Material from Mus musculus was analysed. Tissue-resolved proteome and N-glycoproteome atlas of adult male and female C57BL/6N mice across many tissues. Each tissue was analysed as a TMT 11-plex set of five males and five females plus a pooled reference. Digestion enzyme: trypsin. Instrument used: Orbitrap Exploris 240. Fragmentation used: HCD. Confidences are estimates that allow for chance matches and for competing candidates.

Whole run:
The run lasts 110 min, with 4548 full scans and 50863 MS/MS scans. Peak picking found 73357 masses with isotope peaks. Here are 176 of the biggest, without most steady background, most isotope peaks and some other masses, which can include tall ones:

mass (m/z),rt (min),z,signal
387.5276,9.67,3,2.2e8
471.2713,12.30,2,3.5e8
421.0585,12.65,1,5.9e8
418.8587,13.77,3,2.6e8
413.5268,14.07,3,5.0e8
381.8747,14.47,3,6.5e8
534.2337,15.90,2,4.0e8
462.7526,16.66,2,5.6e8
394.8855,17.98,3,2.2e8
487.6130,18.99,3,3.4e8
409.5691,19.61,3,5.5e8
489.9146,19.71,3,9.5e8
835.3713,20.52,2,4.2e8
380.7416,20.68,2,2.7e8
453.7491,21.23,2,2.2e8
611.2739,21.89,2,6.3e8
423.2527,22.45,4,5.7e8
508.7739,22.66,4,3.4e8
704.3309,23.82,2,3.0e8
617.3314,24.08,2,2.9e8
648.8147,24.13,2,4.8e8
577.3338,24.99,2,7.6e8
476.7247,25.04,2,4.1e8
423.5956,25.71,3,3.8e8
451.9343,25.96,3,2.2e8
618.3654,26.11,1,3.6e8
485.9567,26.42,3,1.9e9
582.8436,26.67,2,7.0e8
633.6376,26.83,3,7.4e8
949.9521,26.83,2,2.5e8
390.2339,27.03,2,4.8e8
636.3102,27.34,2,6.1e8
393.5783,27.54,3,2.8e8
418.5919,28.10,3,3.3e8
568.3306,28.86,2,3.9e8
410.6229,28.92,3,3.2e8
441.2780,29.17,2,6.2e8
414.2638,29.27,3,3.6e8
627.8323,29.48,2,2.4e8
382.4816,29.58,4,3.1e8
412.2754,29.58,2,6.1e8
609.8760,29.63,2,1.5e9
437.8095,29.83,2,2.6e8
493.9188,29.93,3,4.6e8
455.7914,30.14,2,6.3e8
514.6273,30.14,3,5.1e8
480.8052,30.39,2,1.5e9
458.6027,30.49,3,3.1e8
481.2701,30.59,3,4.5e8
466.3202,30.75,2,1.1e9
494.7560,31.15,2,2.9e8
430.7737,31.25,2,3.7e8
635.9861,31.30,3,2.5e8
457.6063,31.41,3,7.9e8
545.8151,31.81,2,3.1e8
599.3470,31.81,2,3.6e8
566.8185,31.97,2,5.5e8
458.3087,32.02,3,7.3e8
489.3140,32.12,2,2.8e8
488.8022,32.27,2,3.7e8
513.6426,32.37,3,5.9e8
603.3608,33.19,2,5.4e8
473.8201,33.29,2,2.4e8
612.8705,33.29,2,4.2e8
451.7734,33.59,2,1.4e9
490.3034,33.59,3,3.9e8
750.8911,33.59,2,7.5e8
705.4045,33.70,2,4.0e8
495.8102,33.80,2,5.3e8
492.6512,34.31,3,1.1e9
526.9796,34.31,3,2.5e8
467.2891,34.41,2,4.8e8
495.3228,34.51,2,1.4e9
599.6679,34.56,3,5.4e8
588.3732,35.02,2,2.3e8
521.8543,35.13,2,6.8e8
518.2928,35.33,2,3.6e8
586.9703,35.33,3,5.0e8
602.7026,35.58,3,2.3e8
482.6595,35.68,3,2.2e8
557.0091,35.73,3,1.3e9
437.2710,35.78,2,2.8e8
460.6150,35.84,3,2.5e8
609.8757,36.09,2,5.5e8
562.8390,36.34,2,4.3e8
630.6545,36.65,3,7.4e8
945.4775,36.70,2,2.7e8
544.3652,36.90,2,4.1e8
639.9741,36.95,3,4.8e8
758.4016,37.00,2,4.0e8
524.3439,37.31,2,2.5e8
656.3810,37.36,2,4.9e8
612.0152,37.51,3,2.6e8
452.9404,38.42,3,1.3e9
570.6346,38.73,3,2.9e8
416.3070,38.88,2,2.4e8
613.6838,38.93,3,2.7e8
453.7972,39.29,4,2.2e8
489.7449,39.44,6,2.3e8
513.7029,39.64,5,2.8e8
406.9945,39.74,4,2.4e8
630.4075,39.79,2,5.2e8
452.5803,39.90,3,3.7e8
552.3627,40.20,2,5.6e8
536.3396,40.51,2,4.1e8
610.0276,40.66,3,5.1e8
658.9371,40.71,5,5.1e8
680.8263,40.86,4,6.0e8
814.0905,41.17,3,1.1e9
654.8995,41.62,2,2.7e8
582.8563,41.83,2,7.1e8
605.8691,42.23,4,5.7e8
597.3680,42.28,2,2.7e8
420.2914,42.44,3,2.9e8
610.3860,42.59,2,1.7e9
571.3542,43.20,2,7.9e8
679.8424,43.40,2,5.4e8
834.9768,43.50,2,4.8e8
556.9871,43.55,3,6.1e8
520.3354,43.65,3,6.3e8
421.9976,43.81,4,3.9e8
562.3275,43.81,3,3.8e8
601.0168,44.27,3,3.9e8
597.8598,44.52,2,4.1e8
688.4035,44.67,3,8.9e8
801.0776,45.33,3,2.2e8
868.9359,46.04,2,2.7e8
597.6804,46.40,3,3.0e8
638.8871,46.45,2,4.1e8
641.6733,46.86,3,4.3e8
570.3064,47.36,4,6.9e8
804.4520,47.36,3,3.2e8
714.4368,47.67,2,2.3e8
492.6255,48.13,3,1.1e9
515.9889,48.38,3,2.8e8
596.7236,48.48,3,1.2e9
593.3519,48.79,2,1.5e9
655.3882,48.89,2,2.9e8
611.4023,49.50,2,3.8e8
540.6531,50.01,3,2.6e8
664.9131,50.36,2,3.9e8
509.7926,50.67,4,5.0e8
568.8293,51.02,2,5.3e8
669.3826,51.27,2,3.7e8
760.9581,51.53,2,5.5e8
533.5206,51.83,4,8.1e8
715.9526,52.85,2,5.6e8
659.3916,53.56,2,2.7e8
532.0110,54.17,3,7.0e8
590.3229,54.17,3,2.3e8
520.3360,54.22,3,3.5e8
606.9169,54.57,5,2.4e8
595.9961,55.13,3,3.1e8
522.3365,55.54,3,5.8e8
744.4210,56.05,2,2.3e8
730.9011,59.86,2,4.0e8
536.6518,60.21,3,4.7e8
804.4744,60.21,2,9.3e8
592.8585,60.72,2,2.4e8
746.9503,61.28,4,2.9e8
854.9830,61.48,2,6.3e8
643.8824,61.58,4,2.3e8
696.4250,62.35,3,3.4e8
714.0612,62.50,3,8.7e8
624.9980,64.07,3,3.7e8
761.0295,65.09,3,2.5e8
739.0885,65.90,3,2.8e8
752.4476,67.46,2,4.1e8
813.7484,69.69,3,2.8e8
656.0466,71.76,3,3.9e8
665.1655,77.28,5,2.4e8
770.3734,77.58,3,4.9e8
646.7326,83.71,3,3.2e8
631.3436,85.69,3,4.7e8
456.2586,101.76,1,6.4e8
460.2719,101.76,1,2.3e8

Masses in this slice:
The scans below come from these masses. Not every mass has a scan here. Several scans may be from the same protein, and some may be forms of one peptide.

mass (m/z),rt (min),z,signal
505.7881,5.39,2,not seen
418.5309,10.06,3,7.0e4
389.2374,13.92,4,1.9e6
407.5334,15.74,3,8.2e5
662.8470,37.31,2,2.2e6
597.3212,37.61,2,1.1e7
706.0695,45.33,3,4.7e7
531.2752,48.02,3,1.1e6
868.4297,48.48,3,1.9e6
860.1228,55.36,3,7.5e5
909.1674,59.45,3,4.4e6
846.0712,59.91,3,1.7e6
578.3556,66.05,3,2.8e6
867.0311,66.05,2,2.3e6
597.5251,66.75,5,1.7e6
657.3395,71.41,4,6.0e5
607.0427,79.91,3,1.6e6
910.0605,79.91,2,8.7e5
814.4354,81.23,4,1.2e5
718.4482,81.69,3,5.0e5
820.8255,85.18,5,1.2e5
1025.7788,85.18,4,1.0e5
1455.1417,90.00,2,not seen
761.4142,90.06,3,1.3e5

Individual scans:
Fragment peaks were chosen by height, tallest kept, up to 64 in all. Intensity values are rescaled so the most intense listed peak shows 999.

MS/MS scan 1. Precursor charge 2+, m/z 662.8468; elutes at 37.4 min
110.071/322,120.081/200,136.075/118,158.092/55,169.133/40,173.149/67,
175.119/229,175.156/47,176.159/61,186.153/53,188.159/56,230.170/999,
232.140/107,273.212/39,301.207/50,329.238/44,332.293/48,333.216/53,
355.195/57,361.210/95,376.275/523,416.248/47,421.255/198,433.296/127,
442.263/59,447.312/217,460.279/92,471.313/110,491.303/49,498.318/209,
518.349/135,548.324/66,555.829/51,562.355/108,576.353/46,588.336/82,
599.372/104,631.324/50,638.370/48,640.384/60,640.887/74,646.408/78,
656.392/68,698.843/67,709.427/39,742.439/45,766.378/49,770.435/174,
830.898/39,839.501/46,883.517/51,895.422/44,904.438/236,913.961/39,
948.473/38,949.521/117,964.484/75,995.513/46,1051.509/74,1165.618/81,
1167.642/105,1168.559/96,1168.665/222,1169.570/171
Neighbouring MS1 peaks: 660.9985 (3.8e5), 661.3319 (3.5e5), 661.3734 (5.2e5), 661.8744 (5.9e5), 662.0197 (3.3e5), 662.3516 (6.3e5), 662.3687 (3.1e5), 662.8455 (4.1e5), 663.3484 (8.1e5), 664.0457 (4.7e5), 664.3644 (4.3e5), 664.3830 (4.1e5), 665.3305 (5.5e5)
ID: [+229.1629]-MVQNSDFVR [0.99]
Fragment assignments: 120.08 is immonium F; 158.09 is y1-NH3; 175.12 is y1; 230.17 is whole tag; 333.22 is a1; 361.21 is b1; 421.26 is y3; 442.26 is b2-H2O; 460.28 is b2; 588.34 is b3; 904.44 is b6; 964.48 is y8; 1051.51 is b7
Probable co-eluting peptide: [+229.1629]-AVAQGNLSSADVQAAK[+229.1629], 3+, precursor 663.38. Ions: 376.28 is y1; 447.31 is y2; 471.31 is b3; 518.35 is y3; 599.37 is b4; 646.41 is y4; 656.39 is b5; 770.44 is b6; 883.52 is b7

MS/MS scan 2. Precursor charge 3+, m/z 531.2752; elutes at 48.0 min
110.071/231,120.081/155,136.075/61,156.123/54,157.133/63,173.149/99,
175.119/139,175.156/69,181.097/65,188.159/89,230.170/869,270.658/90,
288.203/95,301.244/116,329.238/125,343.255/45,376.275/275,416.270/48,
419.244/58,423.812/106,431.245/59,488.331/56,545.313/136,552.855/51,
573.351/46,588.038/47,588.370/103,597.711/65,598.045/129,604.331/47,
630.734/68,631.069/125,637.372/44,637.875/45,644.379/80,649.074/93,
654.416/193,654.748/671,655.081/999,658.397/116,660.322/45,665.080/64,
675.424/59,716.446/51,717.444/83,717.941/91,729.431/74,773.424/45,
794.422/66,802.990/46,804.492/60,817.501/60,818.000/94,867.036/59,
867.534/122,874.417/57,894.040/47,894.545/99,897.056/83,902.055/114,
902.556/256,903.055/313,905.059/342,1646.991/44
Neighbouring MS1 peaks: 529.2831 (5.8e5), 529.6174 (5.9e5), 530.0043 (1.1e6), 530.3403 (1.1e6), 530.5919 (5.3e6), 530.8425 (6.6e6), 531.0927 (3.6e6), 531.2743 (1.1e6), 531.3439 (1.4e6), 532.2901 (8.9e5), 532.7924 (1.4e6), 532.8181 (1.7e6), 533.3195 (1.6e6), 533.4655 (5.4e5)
ID: [+229.1629]-NSHTEFLDIMR [0.90]
Fragment assignments: 110.07 is immonium H; 120.08 is immonium F; 175.12 is y1; 230.17 is whole tag; 419.24 is y3; 431.25 is b2; 794.42 is y6

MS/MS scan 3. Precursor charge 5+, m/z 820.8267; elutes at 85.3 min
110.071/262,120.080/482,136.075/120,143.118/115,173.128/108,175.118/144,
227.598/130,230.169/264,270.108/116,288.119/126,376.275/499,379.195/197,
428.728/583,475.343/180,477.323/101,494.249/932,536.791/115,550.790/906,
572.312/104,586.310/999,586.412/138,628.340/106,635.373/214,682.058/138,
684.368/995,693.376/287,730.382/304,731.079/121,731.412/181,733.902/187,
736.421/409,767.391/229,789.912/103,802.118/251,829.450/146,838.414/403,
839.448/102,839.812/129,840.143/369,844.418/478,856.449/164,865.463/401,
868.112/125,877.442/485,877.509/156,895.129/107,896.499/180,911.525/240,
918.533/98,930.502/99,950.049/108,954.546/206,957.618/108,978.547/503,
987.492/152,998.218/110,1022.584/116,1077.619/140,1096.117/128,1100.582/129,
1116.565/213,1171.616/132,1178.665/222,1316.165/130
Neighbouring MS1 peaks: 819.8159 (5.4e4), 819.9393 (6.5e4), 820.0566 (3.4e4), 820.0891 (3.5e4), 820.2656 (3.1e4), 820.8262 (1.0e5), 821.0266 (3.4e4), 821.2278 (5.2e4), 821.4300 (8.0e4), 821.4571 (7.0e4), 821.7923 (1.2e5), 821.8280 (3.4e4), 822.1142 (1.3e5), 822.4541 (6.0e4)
ID: [+229.1629]-MK[+229.1629]PEFESAAEVLHGDAESSGVLAAVDATVNEALAGR [0.90]
Fragment assignments: 110.07 is immonium H; 120.08 is immonium F; 175.12 is y1; 230.17 is whole tag; 730.38 is y7; 767.39 is b17³⁺; 789.91 is b10²⁺; 829.45 is y8; 839.45 is b11²⁺; 844.42 is b20³⁺; 877.44 is b21³⁺; 930.50 is y9; 1116.57 is y11

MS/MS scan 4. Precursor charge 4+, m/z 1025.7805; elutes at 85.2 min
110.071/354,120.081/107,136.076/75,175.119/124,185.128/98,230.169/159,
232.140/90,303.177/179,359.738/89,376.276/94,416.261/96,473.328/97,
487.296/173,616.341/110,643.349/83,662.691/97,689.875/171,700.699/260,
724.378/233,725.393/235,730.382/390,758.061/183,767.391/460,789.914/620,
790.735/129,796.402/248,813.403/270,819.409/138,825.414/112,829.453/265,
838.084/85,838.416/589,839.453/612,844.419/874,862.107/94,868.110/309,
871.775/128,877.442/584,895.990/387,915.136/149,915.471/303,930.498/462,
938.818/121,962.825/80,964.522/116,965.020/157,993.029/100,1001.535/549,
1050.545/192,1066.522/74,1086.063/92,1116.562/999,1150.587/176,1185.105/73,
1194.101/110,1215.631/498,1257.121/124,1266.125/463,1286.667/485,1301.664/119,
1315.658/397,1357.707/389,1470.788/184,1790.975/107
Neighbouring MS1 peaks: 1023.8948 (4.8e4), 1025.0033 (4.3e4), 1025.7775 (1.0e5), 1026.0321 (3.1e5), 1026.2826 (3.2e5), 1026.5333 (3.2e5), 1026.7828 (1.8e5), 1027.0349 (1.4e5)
The same neutral mass as scan 3, at another charge and at about the same time. The peaks in common include that scan's b17³⁺, b20³⁺, b21³⁺, y1, y7, y8, y9 and y11.
ID: [+229.1629]-MK[+229.1629]PEFESAAEVLHGDAESSGVLAAVDATVNEALAGR [0.99]
Fragment assignments: 110.07 is immonium H; 120.08 is immonium F; 175.12 is y1; 185.13 is internal LA; 230.17 is whole tag; 232.14 is y2; 303.18 is y3; 359.74 is b2²⁺; 416.26 is y4; 487.30 is y5; 616.34 is y6; 643.35 is b13³⁺; 689.88 is b8²⁺; 700.70 is b15³⁺; 724.38 is b16³⁺; 725.39 is b9²⁺; 730.38 is y7; 767.39 is b17³⁺; 789.91 is b10²⁺; 796.40 is b18³⁺; 825.41 is b19³⁺; 829.45 is y8; 839.45 is b11²⁺; 844.42 is b20³⁺; 877.44 is b21³⁺; 895.99 is b12²⁺; 915.14 is b22³⁺; 915.47 is b22³⁺ iso1; 930.50 is y9; 938.82 is b23³⁺; 964.52 is b13²⁺; 965.02 is b13²⁺ iso1; 993.03 is b14²⁺; 1001.54 is y10; 1050.55 is b15²⁺; 1086.06 is b16²⁺; 1116.56 is y11; 1150.59 is b17²⁺; 1194.10 is b18²⁺; 1215.63 is y12; 1257.12 is b20-H2O²⁺; 1266.13 is b20²⁺; 1286.67 is y13; 1315.66 is b21²⁺; 1357.71 is y14; 1470.79 is y15; 1790.98 is b12

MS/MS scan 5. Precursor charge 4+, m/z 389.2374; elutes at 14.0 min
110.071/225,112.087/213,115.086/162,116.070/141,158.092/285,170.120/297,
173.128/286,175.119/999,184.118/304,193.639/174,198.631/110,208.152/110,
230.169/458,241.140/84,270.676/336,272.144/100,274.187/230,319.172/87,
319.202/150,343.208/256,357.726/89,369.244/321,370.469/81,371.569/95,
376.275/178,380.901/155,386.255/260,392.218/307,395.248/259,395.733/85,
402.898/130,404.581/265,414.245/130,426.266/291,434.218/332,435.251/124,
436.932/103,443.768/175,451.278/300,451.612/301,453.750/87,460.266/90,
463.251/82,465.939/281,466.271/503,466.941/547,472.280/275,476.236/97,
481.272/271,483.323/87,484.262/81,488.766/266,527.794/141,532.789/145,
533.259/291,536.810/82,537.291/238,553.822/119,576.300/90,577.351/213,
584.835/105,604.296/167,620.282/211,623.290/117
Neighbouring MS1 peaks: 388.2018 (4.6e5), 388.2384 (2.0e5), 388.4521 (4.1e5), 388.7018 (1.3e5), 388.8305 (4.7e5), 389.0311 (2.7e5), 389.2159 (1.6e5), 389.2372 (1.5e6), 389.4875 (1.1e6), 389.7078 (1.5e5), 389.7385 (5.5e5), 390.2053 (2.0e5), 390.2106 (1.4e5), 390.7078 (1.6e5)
ID: [+229.1629]-RPQGDK[+229.1629]APAR [0.99]
Fragment assignments: 112.09 is immonium R-NH3; 158.09 is y1-NH3; 175.12 is y1; 193.64 is b1²⁺; 230.17 is whole tag; 343.21 is y3; 380.90 is b6³⁺; 386.26 is y5²⁺; 392.22 is b5²⁺; 404.58 is b7³⁺; 414.25 is y4; 435.25 is y6-NH3²⁺; 436.93 is b8³⁺; 443.77 is y6²⁺; 472.28 is y7²⁺; 483.32 is b2; 527.79 is y8-NH3²⁺; 584.84 is y9²⁺

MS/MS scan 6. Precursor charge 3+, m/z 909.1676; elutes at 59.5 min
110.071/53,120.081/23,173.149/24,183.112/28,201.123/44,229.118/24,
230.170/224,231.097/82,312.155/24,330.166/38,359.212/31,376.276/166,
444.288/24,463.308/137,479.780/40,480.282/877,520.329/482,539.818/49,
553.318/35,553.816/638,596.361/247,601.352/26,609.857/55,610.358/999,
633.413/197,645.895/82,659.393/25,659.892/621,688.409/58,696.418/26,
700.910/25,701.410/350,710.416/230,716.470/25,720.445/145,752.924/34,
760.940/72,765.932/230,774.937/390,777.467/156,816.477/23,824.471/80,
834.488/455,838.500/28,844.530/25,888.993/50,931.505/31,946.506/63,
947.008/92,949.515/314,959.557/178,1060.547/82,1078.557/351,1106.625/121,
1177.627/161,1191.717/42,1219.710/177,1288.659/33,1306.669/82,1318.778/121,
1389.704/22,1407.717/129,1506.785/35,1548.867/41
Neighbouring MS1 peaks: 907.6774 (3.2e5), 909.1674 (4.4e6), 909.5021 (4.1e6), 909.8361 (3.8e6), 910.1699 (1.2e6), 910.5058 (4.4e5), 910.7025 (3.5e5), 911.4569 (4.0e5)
ID: unassigned

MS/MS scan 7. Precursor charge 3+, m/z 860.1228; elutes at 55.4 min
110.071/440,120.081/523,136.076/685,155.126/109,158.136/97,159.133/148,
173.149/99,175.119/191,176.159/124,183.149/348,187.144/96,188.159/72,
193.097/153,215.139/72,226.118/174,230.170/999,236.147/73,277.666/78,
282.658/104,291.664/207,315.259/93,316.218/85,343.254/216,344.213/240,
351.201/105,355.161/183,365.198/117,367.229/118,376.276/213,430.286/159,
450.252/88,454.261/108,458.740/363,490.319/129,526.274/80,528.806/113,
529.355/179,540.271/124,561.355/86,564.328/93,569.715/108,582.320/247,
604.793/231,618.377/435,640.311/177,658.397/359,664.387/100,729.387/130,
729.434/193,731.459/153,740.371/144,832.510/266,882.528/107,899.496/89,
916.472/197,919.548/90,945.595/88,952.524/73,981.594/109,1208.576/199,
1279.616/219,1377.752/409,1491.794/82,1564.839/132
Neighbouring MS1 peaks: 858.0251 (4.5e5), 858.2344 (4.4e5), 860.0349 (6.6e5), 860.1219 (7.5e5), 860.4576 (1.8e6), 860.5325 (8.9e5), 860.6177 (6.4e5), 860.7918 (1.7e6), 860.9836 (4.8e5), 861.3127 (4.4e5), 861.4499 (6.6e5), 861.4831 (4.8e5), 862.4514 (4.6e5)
ID: [+229.1629]-LFSSHDYEAPQEITLGANK[+229.1629] [0.99]
Fragment assignments: 110.07 is immonium H; 120.08 is immonium F; 136.08 is immonium Y; 187.14 is internal IT-CO; 215.14 is internal IT; 226.12 is internal PQ; 230.17 is whole tag; 315.26 is a1; 343.25 is b1; 355.16 is internal PQE; 376.28 is y1; 458.74 is b6²⁺; 490.32 is b2; 540.27 is b7²⁺; 561.36 is y3; 604.79 is b8²⁺; 618.38 is y4; 640.31 is b9²⁺; 664.39 is b4; 731.46 is y5; 832.51 is y6; 916.47 is b6; 945.60 is y7; 1208.58 is b8; 1279.62 is b9

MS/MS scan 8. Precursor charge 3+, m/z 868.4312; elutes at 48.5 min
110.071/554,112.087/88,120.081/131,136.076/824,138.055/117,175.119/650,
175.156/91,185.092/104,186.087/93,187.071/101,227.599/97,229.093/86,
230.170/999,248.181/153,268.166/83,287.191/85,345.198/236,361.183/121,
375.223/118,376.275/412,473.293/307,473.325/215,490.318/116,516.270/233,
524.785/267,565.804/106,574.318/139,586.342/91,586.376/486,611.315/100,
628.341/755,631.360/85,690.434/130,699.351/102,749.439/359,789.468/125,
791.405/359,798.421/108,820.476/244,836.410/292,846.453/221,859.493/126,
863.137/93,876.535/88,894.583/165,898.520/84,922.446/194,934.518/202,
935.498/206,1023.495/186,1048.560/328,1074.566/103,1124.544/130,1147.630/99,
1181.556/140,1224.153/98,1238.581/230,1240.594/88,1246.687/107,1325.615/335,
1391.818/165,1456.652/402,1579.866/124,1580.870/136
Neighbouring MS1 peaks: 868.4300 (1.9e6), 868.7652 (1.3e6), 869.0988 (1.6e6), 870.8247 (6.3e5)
ID: K[+229.1629]DLYANNVMSGGTTMYPGIADR [0.95]
Fragment assignments: 112.09 is immonium R-NH3; 136.08 is immonium Y; 175.12 is y1; 186.09 is internal AN; 187.07 is internal AD; 229.09 is internal NN; 230.17 is whole tag; 268.17 is internal PGI; 361.18 is y3; 375.22 is b4²⁺; 473.29 is b2; 516.27 is b7-NH3²⁺; 524.79 is b7²⁺; 565.80 is b8-NH3²⁺; 574.32 is b8²⁺; 586.38 is b3; 611.32 is y6-NH3; 628.34 is y6; 749.44 is b4; 791.41 is y7; 820.48 is b5; 922.45 is y8; 934.52 is b6; 1023.50 is y9; 1048.56 is b7; 1124.54 is y10; 1147.63 is b8; 1181.56 is y11; 1238.58 is y12; 1325.62 is y13; 1456.65 is y14

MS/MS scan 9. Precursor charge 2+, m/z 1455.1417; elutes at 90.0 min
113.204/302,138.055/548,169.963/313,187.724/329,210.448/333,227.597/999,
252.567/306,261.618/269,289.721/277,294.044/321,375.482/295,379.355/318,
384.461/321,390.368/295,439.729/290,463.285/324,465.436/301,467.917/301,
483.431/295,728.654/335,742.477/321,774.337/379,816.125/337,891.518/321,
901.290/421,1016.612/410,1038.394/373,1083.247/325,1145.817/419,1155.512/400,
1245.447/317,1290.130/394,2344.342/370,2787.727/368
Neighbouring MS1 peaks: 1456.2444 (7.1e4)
ID: not identified

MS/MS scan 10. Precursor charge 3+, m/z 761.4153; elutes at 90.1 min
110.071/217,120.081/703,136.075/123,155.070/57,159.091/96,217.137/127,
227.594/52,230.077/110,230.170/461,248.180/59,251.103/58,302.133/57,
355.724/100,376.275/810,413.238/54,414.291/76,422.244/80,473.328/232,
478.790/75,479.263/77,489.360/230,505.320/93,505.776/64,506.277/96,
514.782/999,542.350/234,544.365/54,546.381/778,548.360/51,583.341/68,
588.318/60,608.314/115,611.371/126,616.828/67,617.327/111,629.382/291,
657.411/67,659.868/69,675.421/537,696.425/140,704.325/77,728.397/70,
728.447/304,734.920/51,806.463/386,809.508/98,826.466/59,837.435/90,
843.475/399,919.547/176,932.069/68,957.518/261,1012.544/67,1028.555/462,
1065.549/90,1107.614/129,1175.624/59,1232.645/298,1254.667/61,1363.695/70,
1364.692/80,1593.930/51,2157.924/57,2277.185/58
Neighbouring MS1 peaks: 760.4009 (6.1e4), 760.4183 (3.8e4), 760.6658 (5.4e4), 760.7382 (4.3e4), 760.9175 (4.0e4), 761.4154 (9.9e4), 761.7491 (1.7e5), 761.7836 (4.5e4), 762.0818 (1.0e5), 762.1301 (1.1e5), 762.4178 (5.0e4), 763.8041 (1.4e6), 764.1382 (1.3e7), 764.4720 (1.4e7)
ID: [+229.1629]-ALQSVDNAFGMLMEGLK[+229.1629] [0.99]
Fragment assignments: 120.08 is immonium F; 230.08 is internal DN; 230.17 is whole tag; 302.13 is internal SVD; 376.28 is y1; 414.29 is b2; 489.36 is y2; 542.35 is b3; 546.38 is y3; 611.37 is b4-H2O; 629.38 is b4; 657.41 is y4-H2O; 675.42 is y4; 728.45 is b5; 806.46 is y5; 843.48 is b6; 919.55 is y6; 957.52 is b7; 1028.56 is b8; 1107.61 is y8; 1175.62 is b9; 1232.65 is b10; 1254.67 is y9; 1363.70 is b11; 1364.69 is b11 iso1

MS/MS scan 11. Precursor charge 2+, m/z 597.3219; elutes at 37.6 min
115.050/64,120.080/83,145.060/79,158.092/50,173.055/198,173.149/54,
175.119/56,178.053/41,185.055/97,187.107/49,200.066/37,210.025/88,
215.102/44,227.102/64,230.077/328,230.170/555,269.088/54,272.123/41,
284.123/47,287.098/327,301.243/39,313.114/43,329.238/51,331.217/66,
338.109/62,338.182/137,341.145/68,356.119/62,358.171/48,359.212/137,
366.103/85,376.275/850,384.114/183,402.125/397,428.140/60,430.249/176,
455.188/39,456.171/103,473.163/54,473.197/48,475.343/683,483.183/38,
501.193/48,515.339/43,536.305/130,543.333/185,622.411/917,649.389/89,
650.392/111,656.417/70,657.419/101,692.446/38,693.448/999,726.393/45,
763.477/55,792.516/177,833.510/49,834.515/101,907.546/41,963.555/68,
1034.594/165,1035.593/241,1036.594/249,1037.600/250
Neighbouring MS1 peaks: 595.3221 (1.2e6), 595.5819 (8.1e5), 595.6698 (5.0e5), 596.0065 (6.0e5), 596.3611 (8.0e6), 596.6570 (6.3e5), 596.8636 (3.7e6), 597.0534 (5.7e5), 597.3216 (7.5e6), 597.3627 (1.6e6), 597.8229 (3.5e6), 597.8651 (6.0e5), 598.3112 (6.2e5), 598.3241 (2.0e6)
ID: unknown

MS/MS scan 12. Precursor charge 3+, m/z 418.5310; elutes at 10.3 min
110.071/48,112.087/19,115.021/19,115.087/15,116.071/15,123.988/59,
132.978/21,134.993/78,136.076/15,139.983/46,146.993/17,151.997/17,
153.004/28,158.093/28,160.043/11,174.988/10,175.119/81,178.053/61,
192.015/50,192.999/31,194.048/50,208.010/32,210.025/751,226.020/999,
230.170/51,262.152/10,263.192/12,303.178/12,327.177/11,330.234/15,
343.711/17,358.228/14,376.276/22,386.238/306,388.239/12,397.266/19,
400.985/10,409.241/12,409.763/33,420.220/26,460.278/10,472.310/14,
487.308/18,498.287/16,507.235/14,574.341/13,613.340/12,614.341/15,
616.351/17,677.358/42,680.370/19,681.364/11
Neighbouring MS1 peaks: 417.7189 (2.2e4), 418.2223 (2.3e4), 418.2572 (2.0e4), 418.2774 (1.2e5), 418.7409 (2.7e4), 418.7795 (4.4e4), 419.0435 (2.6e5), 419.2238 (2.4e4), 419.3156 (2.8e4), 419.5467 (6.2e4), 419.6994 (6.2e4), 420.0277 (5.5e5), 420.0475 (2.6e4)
ID: no confident match

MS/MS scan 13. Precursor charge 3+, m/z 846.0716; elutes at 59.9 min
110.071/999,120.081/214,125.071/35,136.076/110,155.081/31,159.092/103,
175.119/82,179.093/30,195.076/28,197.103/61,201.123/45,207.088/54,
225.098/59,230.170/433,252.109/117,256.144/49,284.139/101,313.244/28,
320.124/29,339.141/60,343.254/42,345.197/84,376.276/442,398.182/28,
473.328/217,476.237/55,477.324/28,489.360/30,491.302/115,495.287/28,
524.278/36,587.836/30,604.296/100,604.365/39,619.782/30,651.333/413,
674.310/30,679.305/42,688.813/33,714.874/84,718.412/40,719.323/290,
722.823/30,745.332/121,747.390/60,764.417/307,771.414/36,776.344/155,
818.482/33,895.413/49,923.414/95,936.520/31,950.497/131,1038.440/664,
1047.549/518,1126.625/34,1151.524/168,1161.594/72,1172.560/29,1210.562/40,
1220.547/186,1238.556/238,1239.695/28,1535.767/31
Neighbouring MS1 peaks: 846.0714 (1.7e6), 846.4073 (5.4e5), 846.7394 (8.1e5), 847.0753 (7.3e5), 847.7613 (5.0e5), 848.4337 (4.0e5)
ID: [+229.1629]-DMQDGFDISHNPWIC[+57.0215]DK[+229.1629] [0.99]
Fragment assignments: 110.07 is immonium H; 120.08 is immonium F; 159.09 is immonium W; 197.10 is internal SH-CO; 201.12 is internal IS; 207.09 is internal SH-H2O; 225.10 is internal SH; 230.17 is whole tag; 252.11 is internal HN; 256.14 is internal PW-CO; 284.14 is internal PW; 320.12 is internal DGF; 339.14 is internal SHN; 345.20 is b1; 376.28 is y1; 398.18 is internal NPW; 476.24 is b2; 491.30 is y2; 524.28 is y6²⁺; 604.30 is b3; 651.33 is y3; 679.31 is b10-H2O²⁺; 719.32 is b4; 745.33 is b11²⁺; 747.39 is y4-NH3; 764.42 is y4; 776.34 is b5; 895.41 is a6; 923.41 is b6; 950.50 is y5; 1038.44 is b7; 1047.55 is y6; 1151.52 is b8; 1161.59 is y7; 1210.56 is a9; 1220.55 is b9-H2O; 1238.56 is b9

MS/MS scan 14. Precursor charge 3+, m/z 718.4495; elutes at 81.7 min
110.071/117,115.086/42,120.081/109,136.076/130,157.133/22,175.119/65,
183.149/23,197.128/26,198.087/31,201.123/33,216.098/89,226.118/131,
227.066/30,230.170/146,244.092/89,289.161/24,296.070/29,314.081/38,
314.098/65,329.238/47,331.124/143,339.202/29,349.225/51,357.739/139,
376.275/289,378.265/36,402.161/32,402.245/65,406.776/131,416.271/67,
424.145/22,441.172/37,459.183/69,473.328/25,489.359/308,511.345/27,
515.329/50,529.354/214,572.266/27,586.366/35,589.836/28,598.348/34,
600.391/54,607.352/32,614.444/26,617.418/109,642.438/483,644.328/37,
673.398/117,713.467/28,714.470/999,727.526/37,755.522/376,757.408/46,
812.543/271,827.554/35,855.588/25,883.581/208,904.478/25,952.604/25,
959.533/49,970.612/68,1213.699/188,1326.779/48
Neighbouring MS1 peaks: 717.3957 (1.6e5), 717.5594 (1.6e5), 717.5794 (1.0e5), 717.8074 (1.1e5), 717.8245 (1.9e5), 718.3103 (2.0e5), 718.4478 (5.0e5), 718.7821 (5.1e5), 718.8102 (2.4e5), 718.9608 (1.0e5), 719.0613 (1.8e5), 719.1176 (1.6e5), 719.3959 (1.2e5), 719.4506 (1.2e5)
ID: [+229.1629]-VSILIGASQDLIPQLK[+229.1629] [0.99]
Fragment assignments: 198.09 is internal SQ-H2O; 201.12 is internal SI; 216.10 is internal SQ; 226.12 is internal PQ; 230.17 is whole tag; 244.09 is internal QD; 329.24 is b1; 331.12 is internal SQD; 339.20 is internal IPQ; 349.23 is y4-NH3²⁺; 357.74 is y4²⁺; 376.28 is y1; 402.16 is internal ASQD; 416.27 is b2; 489.36 is y2; 511.35 is b3-H2O; 529.35 is b3; 600.39 is y3-NH3; 614.44 is a4; 617.42 is y3; 642.44 is b4; 714.47 is y4; 727.53 is a5; 755.52 is b5; 812.54 is b6; 827.55 is y5; 855.59 is a7; 883.58 is b7; 952.60 is b8-H2O; 970.61 is b8; 1213.70 is b10; 1326.78 is b11

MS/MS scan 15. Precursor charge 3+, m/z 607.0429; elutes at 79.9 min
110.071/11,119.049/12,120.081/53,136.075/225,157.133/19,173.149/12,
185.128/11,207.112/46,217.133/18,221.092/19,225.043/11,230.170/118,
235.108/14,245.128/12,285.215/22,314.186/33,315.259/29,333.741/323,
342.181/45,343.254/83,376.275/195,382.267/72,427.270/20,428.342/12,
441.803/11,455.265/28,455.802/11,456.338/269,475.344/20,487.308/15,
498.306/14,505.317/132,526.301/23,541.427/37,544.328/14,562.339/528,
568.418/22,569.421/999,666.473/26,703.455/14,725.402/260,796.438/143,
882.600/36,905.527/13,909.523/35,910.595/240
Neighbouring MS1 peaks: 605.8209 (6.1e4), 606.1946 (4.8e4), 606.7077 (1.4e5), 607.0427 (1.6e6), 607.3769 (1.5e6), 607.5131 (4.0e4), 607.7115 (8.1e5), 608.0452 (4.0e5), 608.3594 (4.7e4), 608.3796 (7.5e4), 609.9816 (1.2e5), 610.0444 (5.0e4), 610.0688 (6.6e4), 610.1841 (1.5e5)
ID: [+229.1629]-IIIPPFLAYGEK[+229.1629] [0.99]
Fragment assignments: 120.08 is immonium F; 136.08 is immonium Y; 157.13 is internal LA-CO; 185.13 is internal LA; 207.11 is internal AY-CO; 217.13 is internal PF-CO; 221.09 is internal YG; 230.17 is whole tag; 235.11 is internal AY; 245.13 is internal PF; 315.26 is a1; 342.18 is internal PPF; 343.25 is b1; 376.28 is y1; 428.34 is a2; 455.27 is y6²⁺; 456.34 is b2; 487.31 is y2-H2O; 505.32 is y2; 526.30 is internal PPFLA; 541.43 is a3; 544.33 is y3-H2O; 562.34 is y3; 569.42 is b3; 666.47 is b4; 725.40 is y4; 796.44 is y5; 882.60 is a6; 909.52 is y6; 910.60 is b6

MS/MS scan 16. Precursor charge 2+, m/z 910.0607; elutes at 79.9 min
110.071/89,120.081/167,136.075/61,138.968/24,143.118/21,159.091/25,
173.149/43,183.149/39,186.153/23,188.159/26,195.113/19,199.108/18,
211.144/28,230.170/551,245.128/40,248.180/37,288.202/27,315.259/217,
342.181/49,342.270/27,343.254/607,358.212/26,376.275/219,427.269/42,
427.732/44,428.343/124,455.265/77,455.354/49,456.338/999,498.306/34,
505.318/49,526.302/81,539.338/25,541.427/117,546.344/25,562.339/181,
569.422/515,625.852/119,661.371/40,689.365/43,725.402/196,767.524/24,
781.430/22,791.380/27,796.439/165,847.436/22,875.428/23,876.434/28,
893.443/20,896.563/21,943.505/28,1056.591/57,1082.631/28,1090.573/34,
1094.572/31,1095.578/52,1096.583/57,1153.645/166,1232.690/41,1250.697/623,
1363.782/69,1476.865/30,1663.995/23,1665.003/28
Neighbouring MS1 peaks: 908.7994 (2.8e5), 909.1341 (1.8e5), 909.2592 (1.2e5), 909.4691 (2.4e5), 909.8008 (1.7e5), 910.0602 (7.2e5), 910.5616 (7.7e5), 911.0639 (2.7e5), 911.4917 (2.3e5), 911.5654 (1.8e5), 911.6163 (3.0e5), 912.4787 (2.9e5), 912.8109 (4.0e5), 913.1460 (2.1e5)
Same neutral mass as scan 15, in a different charge state and at about the same time. The peaks in common include scan 15's b2, b3, y1, y2, y3, y4, y5 and y6²⁺.
ID: [+229.1629]-IIIPPFLAYGEK[+229.1629] [0.99]
Fragment assignments: 120.08 is immonium F; 136.08 is immonium Y; 183.15 is internal IP-CO; 195.11 is internal PP; 211.14 is internal IP; 230.17 is whole tag; 245.13 is internal PF; 315.26 is a1; 342.18 is internal PPF; 343.25 is b1; 358.21 is internal PFL; 376.28 is y1; 428.34 is a2; 455.27 is y6²⁺; 456.34 is b2; 505.32 is y2; 526.30 is internal PPFLA; 541.43 is a3; 562.34 is y3; 569.42 is b3; 625.85 is y9²⁺; 689.37 is internal PPFLAY; 725.40 is y4; 796.44 is y5; 1056.59 is y7; 1153.65 is y8; 1232.69 is y9-H2O; 1250.70 is y9; 1363.78 is y10; 1476.87 is y11

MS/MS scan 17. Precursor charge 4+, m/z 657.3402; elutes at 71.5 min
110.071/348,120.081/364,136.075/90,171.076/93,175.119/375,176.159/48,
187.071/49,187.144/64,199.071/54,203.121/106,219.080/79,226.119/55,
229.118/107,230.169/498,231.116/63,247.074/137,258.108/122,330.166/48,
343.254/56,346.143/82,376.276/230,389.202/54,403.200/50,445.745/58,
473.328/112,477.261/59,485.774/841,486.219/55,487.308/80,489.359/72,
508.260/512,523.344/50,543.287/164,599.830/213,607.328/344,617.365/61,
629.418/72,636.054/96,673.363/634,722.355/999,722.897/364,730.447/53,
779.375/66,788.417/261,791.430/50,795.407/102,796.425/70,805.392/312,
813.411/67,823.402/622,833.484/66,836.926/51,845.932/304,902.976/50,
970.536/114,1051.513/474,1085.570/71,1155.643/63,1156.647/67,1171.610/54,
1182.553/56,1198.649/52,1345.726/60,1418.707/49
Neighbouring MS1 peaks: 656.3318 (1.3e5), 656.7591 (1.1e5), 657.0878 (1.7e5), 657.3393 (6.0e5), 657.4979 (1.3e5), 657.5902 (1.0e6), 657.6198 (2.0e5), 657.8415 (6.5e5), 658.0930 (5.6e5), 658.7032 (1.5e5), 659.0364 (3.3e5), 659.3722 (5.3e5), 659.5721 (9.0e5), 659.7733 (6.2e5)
ID: [+229.1629]-YDVDTLDMVFLDHWK[+229.1629]DR [0.99]
Fragment assignments: 110.07 is immonium H; 120.08 is immonium F; 136.08 is immonium Y; 175.12 is y1; 203.12 is internal MV-CO; 219.08 is internal DM-CO; 229.12 is internal LD; 230.17 is whole tag; 231.12 is internal MV; 247.07 is internal DM; 330.17 is internal DTL; 346.14 is internal DMV; 477.26 is y5-NH3²⁺; 485.77 is y5²⁺; 508.26 is b2; 543.29 is y6²⁺; 599.83 is y7²⁺; 607.33 is b3; 673.36 is y8²⁺; 722.36 is b4; 722.90 is y9²⁺; 788.42 is y10²⁺; 795.41 is a5; 796.43 is internal DHWK[+229.1629]; 805.39 is b5-H2O; 823.40 is b5; 833.48 is y4; 836.93 is y11-H2O²⁺; 845.93 is y11²⁺; 970.54 is y5; 1051.51 is b7; 1085.57 is y6; 1182.55 is b8; 1198.65 is y7; 1345.73 is y8

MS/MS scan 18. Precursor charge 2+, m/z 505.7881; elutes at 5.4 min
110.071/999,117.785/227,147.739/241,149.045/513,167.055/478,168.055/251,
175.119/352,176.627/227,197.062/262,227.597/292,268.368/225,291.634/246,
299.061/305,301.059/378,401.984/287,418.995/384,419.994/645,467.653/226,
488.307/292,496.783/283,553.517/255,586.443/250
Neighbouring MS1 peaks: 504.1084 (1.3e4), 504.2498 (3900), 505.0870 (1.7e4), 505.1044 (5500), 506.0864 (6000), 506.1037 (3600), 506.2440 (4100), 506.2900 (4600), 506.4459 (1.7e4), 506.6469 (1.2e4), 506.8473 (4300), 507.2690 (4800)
ID: no confident match

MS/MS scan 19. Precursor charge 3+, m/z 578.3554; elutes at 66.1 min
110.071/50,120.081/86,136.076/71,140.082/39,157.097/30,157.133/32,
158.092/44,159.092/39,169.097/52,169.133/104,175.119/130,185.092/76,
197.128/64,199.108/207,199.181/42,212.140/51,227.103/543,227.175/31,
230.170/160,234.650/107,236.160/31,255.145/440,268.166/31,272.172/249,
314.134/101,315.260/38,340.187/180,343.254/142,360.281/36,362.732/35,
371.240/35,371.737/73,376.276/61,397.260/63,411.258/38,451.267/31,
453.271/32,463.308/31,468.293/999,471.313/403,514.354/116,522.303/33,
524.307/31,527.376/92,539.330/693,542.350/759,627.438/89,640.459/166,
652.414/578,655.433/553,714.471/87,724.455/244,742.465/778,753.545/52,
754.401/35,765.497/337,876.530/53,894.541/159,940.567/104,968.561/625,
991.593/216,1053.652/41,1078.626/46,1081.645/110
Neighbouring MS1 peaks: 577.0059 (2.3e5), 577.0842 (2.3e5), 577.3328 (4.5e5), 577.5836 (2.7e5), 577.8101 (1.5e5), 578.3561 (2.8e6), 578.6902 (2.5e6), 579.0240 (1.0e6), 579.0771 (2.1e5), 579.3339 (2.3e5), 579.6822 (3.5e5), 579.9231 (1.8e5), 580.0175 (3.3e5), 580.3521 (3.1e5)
ID: [+229.1629]-LQALSPELLAPVPR [0.99]
Fragment assignments: 157.10 is internal SP-CO; 158.09 is y1-NH3; 169.10 is internal AP; 169.13 is internal PV-CO; 175.12 is y1; 185.09 is internal SP; 197.13 is internal PV; 199.11 is internal PE-CO; 199.18 is internal LL-CO; 227.10 is internal PE; 227.18 is internal LL; 230.17 is whole tag; 234.65 is y4²⁺; 255.15 is y2-NH3; 268.17 is internal APV; 272.17 is y2; 314.13 is internal SPE; 315.26 is a1; 340.19 is internal PEL; 343.25 is b1; 371.24 is y3; 451.27 is y4-NH3; 453.27 is internal PELL; 468.29 is y4; 471.31 is b2; 514.35 is a3; 522.30 is y5-NH3; 524.31 is internal PELLA; 539.33 is y5; 542.35 is b3; 627.44 is a4; 652.41 is y6; 655.43 is b4; 714.47 is a5; 724.46 is b5-H2O; 742.47 is b5; 765.50 is y7; 876.53 is y8-H2O; 894.54 is y8; 940.57 is a7; 968.56 is b7; 991.59 is y9; 1053.65 is a8; 1078.63 is y10; 1081.65 is b8

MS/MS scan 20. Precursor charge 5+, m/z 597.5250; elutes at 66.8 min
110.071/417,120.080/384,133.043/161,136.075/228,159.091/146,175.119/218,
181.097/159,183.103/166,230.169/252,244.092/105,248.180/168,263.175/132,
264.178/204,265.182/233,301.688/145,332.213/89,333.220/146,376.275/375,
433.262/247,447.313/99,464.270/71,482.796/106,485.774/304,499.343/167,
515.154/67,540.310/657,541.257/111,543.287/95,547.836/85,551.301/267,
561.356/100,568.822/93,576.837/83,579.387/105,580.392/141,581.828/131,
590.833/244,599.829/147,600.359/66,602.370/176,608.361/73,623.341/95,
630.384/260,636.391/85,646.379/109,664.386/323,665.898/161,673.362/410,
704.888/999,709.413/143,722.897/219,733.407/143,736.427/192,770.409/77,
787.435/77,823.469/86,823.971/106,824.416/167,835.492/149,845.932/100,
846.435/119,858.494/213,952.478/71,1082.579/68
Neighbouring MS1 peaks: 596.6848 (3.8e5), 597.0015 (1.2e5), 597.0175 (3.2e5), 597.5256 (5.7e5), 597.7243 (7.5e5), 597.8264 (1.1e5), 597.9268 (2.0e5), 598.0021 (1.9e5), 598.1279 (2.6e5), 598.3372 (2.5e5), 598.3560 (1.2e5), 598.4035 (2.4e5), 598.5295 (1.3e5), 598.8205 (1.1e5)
Compared with scan 17, this peptide measures about 357.26 Da heavier. Recurring here: scan 17's y1, y5²⁺, y6²⁺, y7²⁺, y8²⁺, y9²⁺ and y11²⁺.
ID: [+229.1629]-K[+229.1629]YDVDTLDMVFLDHWK[+229.1629]DR [0.99]
Fragment assignments: 110.07 is immonium H; 120.08 is immonium F; 136.08 is immonium Y; 159.09 is immonium W; 175.12 is y1; 230.17 is whole tag; 433.26 is b3²⁺; 482.80 is b4²⁺; 485.77 is y5²⁺; 540.31 is b5²⁺; 543.29 is y6²⁺; 581.83 is b6-H2O²⁺; 590.83 is b6²⁺; 599.83 is y7²⁺; 673.36 is y8²⁺; 704.89 is b8²⁺; 722.90 is y9²⁺; 770.41 is b9²⁺; 845.93 is y11²⁺; 846.44 is y11²⁺ iso1

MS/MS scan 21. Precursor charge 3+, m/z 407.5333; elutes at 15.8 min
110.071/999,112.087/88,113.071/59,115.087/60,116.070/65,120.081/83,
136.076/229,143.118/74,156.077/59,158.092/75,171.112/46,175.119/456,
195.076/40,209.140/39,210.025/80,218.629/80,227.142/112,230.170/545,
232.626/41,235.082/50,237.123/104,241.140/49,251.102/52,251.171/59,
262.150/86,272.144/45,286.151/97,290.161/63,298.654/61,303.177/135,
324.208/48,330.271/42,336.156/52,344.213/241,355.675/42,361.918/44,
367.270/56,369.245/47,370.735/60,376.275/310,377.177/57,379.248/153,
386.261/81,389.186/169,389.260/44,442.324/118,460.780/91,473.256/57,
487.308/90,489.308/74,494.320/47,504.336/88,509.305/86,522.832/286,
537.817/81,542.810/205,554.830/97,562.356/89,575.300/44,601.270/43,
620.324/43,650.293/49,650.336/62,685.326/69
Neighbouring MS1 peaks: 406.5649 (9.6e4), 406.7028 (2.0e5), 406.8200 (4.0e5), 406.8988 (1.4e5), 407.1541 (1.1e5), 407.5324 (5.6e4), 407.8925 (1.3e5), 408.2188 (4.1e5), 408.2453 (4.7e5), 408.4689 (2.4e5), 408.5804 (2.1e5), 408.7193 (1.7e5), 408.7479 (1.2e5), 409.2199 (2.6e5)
ID: [+229.1629]-NEFSHDSR [0.99]
Fragment assignments: 110.07 is immonium H; 112.09 is immonium R-NH3; 120.08 is immonium F; 158.09 is y1-NH3; 175.12 is y1; 230.17 is whole tag; 262.15 is y2; 344.21 is b1; 377.18 is y3; 473.26 is b2; 601.27 is y5; 620.32 is b3

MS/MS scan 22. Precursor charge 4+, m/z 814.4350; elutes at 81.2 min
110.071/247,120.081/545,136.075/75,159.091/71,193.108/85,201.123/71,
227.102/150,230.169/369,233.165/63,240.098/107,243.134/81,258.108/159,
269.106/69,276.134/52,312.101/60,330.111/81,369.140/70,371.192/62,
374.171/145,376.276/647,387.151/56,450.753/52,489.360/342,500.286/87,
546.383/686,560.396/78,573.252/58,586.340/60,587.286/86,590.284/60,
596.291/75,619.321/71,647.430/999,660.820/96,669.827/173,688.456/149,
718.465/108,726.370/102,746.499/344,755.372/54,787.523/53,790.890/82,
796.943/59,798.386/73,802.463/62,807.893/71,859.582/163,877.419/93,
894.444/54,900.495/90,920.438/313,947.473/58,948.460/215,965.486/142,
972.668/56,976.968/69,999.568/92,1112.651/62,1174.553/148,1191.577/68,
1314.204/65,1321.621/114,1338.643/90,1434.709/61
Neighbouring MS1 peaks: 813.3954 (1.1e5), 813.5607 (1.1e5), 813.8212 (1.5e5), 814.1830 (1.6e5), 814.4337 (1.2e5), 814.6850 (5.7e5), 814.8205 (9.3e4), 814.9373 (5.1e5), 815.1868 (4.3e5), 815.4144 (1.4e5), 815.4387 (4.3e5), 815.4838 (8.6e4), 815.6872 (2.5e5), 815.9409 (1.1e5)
ID: none found

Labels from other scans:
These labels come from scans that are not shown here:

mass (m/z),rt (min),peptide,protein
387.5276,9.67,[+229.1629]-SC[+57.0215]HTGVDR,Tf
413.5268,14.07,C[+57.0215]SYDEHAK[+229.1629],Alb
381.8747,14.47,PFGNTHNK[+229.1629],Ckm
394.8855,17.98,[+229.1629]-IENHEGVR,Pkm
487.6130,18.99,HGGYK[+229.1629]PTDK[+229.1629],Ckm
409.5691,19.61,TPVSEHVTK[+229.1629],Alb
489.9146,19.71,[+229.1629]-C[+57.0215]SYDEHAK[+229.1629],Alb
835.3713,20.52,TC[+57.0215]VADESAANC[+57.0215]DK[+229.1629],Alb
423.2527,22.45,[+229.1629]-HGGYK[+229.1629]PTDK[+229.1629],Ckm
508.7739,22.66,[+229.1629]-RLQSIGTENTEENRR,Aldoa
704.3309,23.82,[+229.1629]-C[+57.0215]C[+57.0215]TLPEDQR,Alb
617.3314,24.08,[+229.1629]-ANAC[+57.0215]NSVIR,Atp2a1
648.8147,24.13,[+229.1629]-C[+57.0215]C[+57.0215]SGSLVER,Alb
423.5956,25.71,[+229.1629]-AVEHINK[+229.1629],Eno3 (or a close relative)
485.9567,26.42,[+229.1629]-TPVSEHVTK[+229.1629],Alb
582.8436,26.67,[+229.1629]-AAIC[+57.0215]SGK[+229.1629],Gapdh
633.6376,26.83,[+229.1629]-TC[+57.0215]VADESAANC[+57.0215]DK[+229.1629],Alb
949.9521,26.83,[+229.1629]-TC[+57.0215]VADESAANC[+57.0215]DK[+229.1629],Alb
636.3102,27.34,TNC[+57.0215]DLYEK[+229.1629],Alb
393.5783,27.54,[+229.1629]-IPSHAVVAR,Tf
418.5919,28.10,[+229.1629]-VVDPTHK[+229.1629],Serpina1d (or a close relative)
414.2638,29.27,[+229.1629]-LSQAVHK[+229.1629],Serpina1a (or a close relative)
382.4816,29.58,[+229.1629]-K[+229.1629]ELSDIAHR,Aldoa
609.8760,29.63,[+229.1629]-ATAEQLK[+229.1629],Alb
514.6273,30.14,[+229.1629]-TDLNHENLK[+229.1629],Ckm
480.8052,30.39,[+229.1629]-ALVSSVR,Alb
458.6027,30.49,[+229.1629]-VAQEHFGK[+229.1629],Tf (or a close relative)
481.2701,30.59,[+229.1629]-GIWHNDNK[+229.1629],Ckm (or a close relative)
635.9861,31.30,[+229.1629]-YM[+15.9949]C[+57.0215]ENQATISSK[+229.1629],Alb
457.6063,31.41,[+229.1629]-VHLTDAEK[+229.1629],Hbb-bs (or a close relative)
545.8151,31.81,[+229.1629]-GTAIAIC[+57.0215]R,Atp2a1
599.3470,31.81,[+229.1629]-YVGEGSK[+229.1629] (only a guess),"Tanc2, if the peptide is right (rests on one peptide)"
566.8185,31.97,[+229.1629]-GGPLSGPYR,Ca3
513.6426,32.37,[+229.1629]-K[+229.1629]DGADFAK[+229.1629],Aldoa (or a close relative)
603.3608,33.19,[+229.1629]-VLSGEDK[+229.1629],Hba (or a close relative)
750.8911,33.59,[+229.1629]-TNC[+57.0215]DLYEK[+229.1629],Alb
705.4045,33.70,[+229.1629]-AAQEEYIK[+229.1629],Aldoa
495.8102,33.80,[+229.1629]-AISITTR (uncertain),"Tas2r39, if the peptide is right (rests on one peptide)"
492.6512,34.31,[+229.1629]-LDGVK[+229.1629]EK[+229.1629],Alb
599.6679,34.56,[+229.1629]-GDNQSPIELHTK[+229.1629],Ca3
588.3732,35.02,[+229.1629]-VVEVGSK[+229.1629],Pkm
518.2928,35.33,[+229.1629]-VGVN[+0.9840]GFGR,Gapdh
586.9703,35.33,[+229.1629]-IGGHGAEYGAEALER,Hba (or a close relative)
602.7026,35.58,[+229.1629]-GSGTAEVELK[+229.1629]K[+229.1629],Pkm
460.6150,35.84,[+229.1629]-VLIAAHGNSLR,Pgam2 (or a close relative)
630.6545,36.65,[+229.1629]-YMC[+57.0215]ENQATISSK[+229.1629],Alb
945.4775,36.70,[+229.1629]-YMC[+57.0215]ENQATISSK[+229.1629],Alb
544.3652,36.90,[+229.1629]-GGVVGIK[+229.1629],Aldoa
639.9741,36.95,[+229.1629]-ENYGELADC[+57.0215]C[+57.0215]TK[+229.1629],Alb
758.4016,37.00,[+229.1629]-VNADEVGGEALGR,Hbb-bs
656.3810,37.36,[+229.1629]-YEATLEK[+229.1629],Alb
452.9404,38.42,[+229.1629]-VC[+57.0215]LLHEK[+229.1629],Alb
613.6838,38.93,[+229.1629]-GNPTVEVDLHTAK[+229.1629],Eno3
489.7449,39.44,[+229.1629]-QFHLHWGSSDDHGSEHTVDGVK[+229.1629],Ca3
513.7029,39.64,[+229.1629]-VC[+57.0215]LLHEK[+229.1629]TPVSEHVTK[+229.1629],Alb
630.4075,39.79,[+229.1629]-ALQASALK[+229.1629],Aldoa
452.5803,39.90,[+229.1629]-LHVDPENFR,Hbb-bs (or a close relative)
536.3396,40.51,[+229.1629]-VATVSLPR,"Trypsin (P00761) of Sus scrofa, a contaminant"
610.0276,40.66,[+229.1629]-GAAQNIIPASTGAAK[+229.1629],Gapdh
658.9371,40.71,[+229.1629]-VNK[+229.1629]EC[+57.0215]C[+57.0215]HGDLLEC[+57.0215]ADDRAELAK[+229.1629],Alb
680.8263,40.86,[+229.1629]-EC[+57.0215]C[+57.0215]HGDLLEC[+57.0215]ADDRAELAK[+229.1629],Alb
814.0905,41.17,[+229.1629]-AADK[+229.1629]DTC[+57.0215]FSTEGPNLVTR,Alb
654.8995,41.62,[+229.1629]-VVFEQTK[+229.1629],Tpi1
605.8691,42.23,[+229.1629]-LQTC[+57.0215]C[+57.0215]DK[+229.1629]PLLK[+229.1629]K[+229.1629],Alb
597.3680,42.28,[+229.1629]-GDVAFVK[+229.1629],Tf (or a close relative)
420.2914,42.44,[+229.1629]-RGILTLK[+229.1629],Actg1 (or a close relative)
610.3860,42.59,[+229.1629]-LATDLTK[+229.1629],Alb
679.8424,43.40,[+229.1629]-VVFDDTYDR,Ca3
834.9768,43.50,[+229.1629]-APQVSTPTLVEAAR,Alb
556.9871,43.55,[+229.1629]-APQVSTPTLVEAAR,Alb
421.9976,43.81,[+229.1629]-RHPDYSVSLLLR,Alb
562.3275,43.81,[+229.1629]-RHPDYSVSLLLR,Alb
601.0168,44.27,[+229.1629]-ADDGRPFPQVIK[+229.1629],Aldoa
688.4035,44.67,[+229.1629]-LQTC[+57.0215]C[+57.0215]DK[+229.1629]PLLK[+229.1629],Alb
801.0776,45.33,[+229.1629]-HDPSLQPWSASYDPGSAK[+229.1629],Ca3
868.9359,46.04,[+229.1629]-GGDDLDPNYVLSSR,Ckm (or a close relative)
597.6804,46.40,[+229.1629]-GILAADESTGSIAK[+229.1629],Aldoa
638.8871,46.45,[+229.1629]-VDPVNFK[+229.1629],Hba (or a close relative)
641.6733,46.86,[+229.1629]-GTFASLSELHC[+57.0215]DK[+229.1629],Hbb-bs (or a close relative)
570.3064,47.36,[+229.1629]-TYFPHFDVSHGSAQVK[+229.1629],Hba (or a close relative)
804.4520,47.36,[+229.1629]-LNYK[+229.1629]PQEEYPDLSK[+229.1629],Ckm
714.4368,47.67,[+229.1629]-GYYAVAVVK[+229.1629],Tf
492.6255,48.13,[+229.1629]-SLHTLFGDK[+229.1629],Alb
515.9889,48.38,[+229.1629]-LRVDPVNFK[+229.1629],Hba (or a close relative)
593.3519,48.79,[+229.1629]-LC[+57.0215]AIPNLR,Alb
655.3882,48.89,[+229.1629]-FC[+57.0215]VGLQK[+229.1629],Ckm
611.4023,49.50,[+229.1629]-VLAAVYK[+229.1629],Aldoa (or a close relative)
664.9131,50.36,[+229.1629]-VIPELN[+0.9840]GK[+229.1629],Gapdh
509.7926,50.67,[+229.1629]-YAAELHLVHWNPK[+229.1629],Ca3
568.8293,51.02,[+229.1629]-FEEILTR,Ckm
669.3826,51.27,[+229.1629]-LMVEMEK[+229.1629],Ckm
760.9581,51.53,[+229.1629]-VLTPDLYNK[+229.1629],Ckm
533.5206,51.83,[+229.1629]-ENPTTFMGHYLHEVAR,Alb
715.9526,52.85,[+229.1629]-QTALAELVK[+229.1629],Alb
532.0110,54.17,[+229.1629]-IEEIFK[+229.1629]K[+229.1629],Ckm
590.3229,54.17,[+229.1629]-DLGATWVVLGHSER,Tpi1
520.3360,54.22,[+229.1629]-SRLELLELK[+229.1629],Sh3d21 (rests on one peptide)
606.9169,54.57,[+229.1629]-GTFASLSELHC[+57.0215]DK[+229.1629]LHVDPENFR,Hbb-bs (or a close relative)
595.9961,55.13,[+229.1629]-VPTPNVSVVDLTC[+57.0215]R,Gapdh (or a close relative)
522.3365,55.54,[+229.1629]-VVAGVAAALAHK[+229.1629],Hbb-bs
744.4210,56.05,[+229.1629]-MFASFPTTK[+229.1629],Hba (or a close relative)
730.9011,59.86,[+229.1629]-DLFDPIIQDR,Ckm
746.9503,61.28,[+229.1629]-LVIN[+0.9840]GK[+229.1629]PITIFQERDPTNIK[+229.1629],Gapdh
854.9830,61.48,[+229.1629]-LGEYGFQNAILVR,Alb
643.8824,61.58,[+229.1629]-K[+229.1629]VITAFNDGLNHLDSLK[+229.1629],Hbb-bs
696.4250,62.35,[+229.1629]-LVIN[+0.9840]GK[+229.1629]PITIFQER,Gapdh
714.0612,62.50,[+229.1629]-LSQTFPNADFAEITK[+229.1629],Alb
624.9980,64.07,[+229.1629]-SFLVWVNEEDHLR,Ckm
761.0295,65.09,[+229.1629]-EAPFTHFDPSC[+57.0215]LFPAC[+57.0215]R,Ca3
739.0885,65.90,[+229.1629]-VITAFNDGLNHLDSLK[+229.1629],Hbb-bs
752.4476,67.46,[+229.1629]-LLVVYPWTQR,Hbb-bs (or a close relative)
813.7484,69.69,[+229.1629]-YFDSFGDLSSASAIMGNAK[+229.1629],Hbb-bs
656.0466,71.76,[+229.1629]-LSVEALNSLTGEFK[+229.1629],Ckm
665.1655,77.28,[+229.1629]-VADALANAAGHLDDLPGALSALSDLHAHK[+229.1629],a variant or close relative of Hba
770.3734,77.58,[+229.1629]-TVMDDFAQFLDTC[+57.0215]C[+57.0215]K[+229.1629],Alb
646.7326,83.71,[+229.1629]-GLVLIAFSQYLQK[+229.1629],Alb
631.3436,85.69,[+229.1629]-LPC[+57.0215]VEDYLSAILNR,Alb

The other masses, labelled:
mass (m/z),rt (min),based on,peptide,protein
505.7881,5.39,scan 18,unlabelled,-
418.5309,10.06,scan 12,unlabelled,-
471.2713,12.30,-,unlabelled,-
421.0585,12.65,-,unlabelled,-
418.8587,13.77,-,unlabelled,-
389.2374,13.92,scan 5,[+229.1629]-RPQGDK[+229.1629]APAR,Dag1
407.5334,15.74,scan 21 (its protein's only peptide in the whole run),[+229.1629]-NEFSHDSR,Rab25 (rests on one peptide)
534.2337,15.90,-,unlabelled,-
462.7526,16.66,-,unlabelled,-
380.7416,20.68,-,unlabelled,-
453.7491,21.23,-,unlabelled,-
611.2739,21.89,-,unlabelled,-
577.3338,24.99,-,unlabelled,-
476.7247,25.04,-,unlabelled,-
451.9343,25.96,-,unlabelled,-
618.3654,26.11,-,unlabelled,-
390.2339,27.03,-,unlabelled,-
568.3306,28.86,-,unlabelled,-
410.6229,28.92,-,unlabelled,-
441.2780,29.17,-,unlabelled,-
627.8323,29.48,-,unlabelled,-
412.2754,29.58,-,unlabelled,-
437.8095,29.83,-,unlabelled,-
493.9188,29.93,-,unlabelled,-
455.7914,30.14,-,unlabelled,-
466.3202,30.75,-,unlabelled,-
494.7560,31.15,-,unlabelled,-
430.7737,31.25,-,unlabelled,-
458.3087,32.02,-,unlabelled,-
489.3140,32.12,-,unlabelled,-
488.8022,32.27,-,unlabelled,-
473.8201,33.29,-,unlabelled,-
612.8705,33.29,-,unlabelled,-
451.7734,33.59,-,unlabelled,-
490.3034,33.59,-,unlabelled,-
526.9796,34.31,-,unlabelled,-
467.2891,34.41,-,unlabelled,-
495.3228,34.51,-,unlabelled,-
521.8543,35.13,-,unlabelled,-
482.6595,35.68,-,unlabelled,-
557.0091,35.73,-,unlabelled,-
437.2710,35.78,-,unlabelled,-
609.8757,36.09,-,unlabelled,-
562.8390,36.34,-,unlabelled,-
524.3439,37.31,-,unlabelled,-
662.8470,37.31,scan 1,[+229.1629]-MVQNSDFVR,Fkbp10
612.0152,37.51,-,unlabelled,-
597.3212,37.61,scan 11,unlabelled,-
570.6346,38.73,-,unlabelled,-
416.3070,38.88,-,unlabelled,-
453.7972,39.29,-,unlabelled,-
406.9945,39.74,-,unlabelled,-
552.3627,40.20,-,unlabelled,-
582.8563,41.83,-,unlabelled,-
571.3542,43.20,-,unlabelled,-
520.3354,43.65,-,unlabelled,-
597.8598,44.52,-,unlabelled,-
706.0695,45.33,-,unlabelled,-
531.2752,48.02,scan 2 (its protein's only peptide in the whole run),[+229.1629]-NSHTEFLDIMR,Tatdn1 (rests on one peptide)
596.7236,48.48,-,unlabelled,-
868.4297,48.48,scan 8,K[+229.1629]DLYANNVMSGGTTMYPGIADR,Acta1
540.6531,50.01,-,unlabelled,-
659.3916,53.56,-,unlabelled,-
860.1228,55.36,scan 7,[+229.1629]-LFSSHDYEAPQEITLGANK[+229.1629],Fkbp10
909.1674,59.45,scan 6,unlabelled,-
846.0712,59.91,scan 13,[+229.1629]-DMQDGFDISHNPWIC[+57.0215]DK[+229.1629],Lrg1
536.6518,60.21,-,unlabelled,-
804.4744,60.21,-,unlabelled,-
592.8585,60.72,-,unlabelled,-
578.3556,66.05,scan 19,[+229.1629]-LQALSPELLAPVPR,Lrg1
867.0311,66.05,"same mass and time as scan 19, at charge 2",[+229.1629]-LQALSPELLAPVPR,Lrg1
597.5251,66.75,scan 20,[+229.1629]-K[+229.1629]YDVDTLDMVFLDHWK[+229.1629]DR,Comt
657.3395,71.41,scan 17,[+229.1629]-YDVDTLDMVFLDHWK[+229.1629]DR,Comt
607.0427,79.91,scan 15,[+229.1629]-IIIPPFLAYGEK[+229.1629],Fkbp10
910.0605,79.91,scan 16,[+229.1629]-IIIPPFLAYGEK[+229.1629],Fkbp10
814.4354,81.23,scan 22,unlabelled,-
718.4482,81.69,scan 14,[+229.1629]-VSILIGASQDLIPQLK[+229.1629],Comt
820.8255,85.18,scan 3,[+229.1629]-MK[+229.1629]PEFESAAEVLHGDAESSGVLAAVDATVNEALAGR,Pdia5
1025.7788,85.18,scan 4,[+229.1629]-MK[+229.1629]PEFESAAEVLHGDAESSGVLAAVDATVNEALAGR,Pdia5
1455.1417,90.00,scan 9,unlabelled,-
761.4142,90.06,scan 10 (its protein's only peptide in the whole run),[+229.1629]-ALQSVDNAFGMLMEGLK[+229.1629],Enpp3 (rests on one peptide)
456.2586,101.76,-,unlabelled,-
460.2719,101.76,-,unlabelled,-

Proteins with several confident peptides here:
- Scans 1, 7, 15 and 16: 3 peptides of Peptidyl-prolyl cis-trans isomerase FKBP10 (Fkbp10, Q61576). These scans cover residues 169-177, 228-239 and 415-433 of its 581 residues.
- Scans 13 and 19: 2 peptides of Leucine-rich HEV glycoprotein (Lrg1, Q91XL1). These scans cover residues 97-110 and 282-298 of its 342 residues.
- Scans 14, 17 and 20: 3 peptides of Catechol O-methyltransferase (Comt, O88587). These scans cover residues 155-170 and 172-189 of its 265 residues.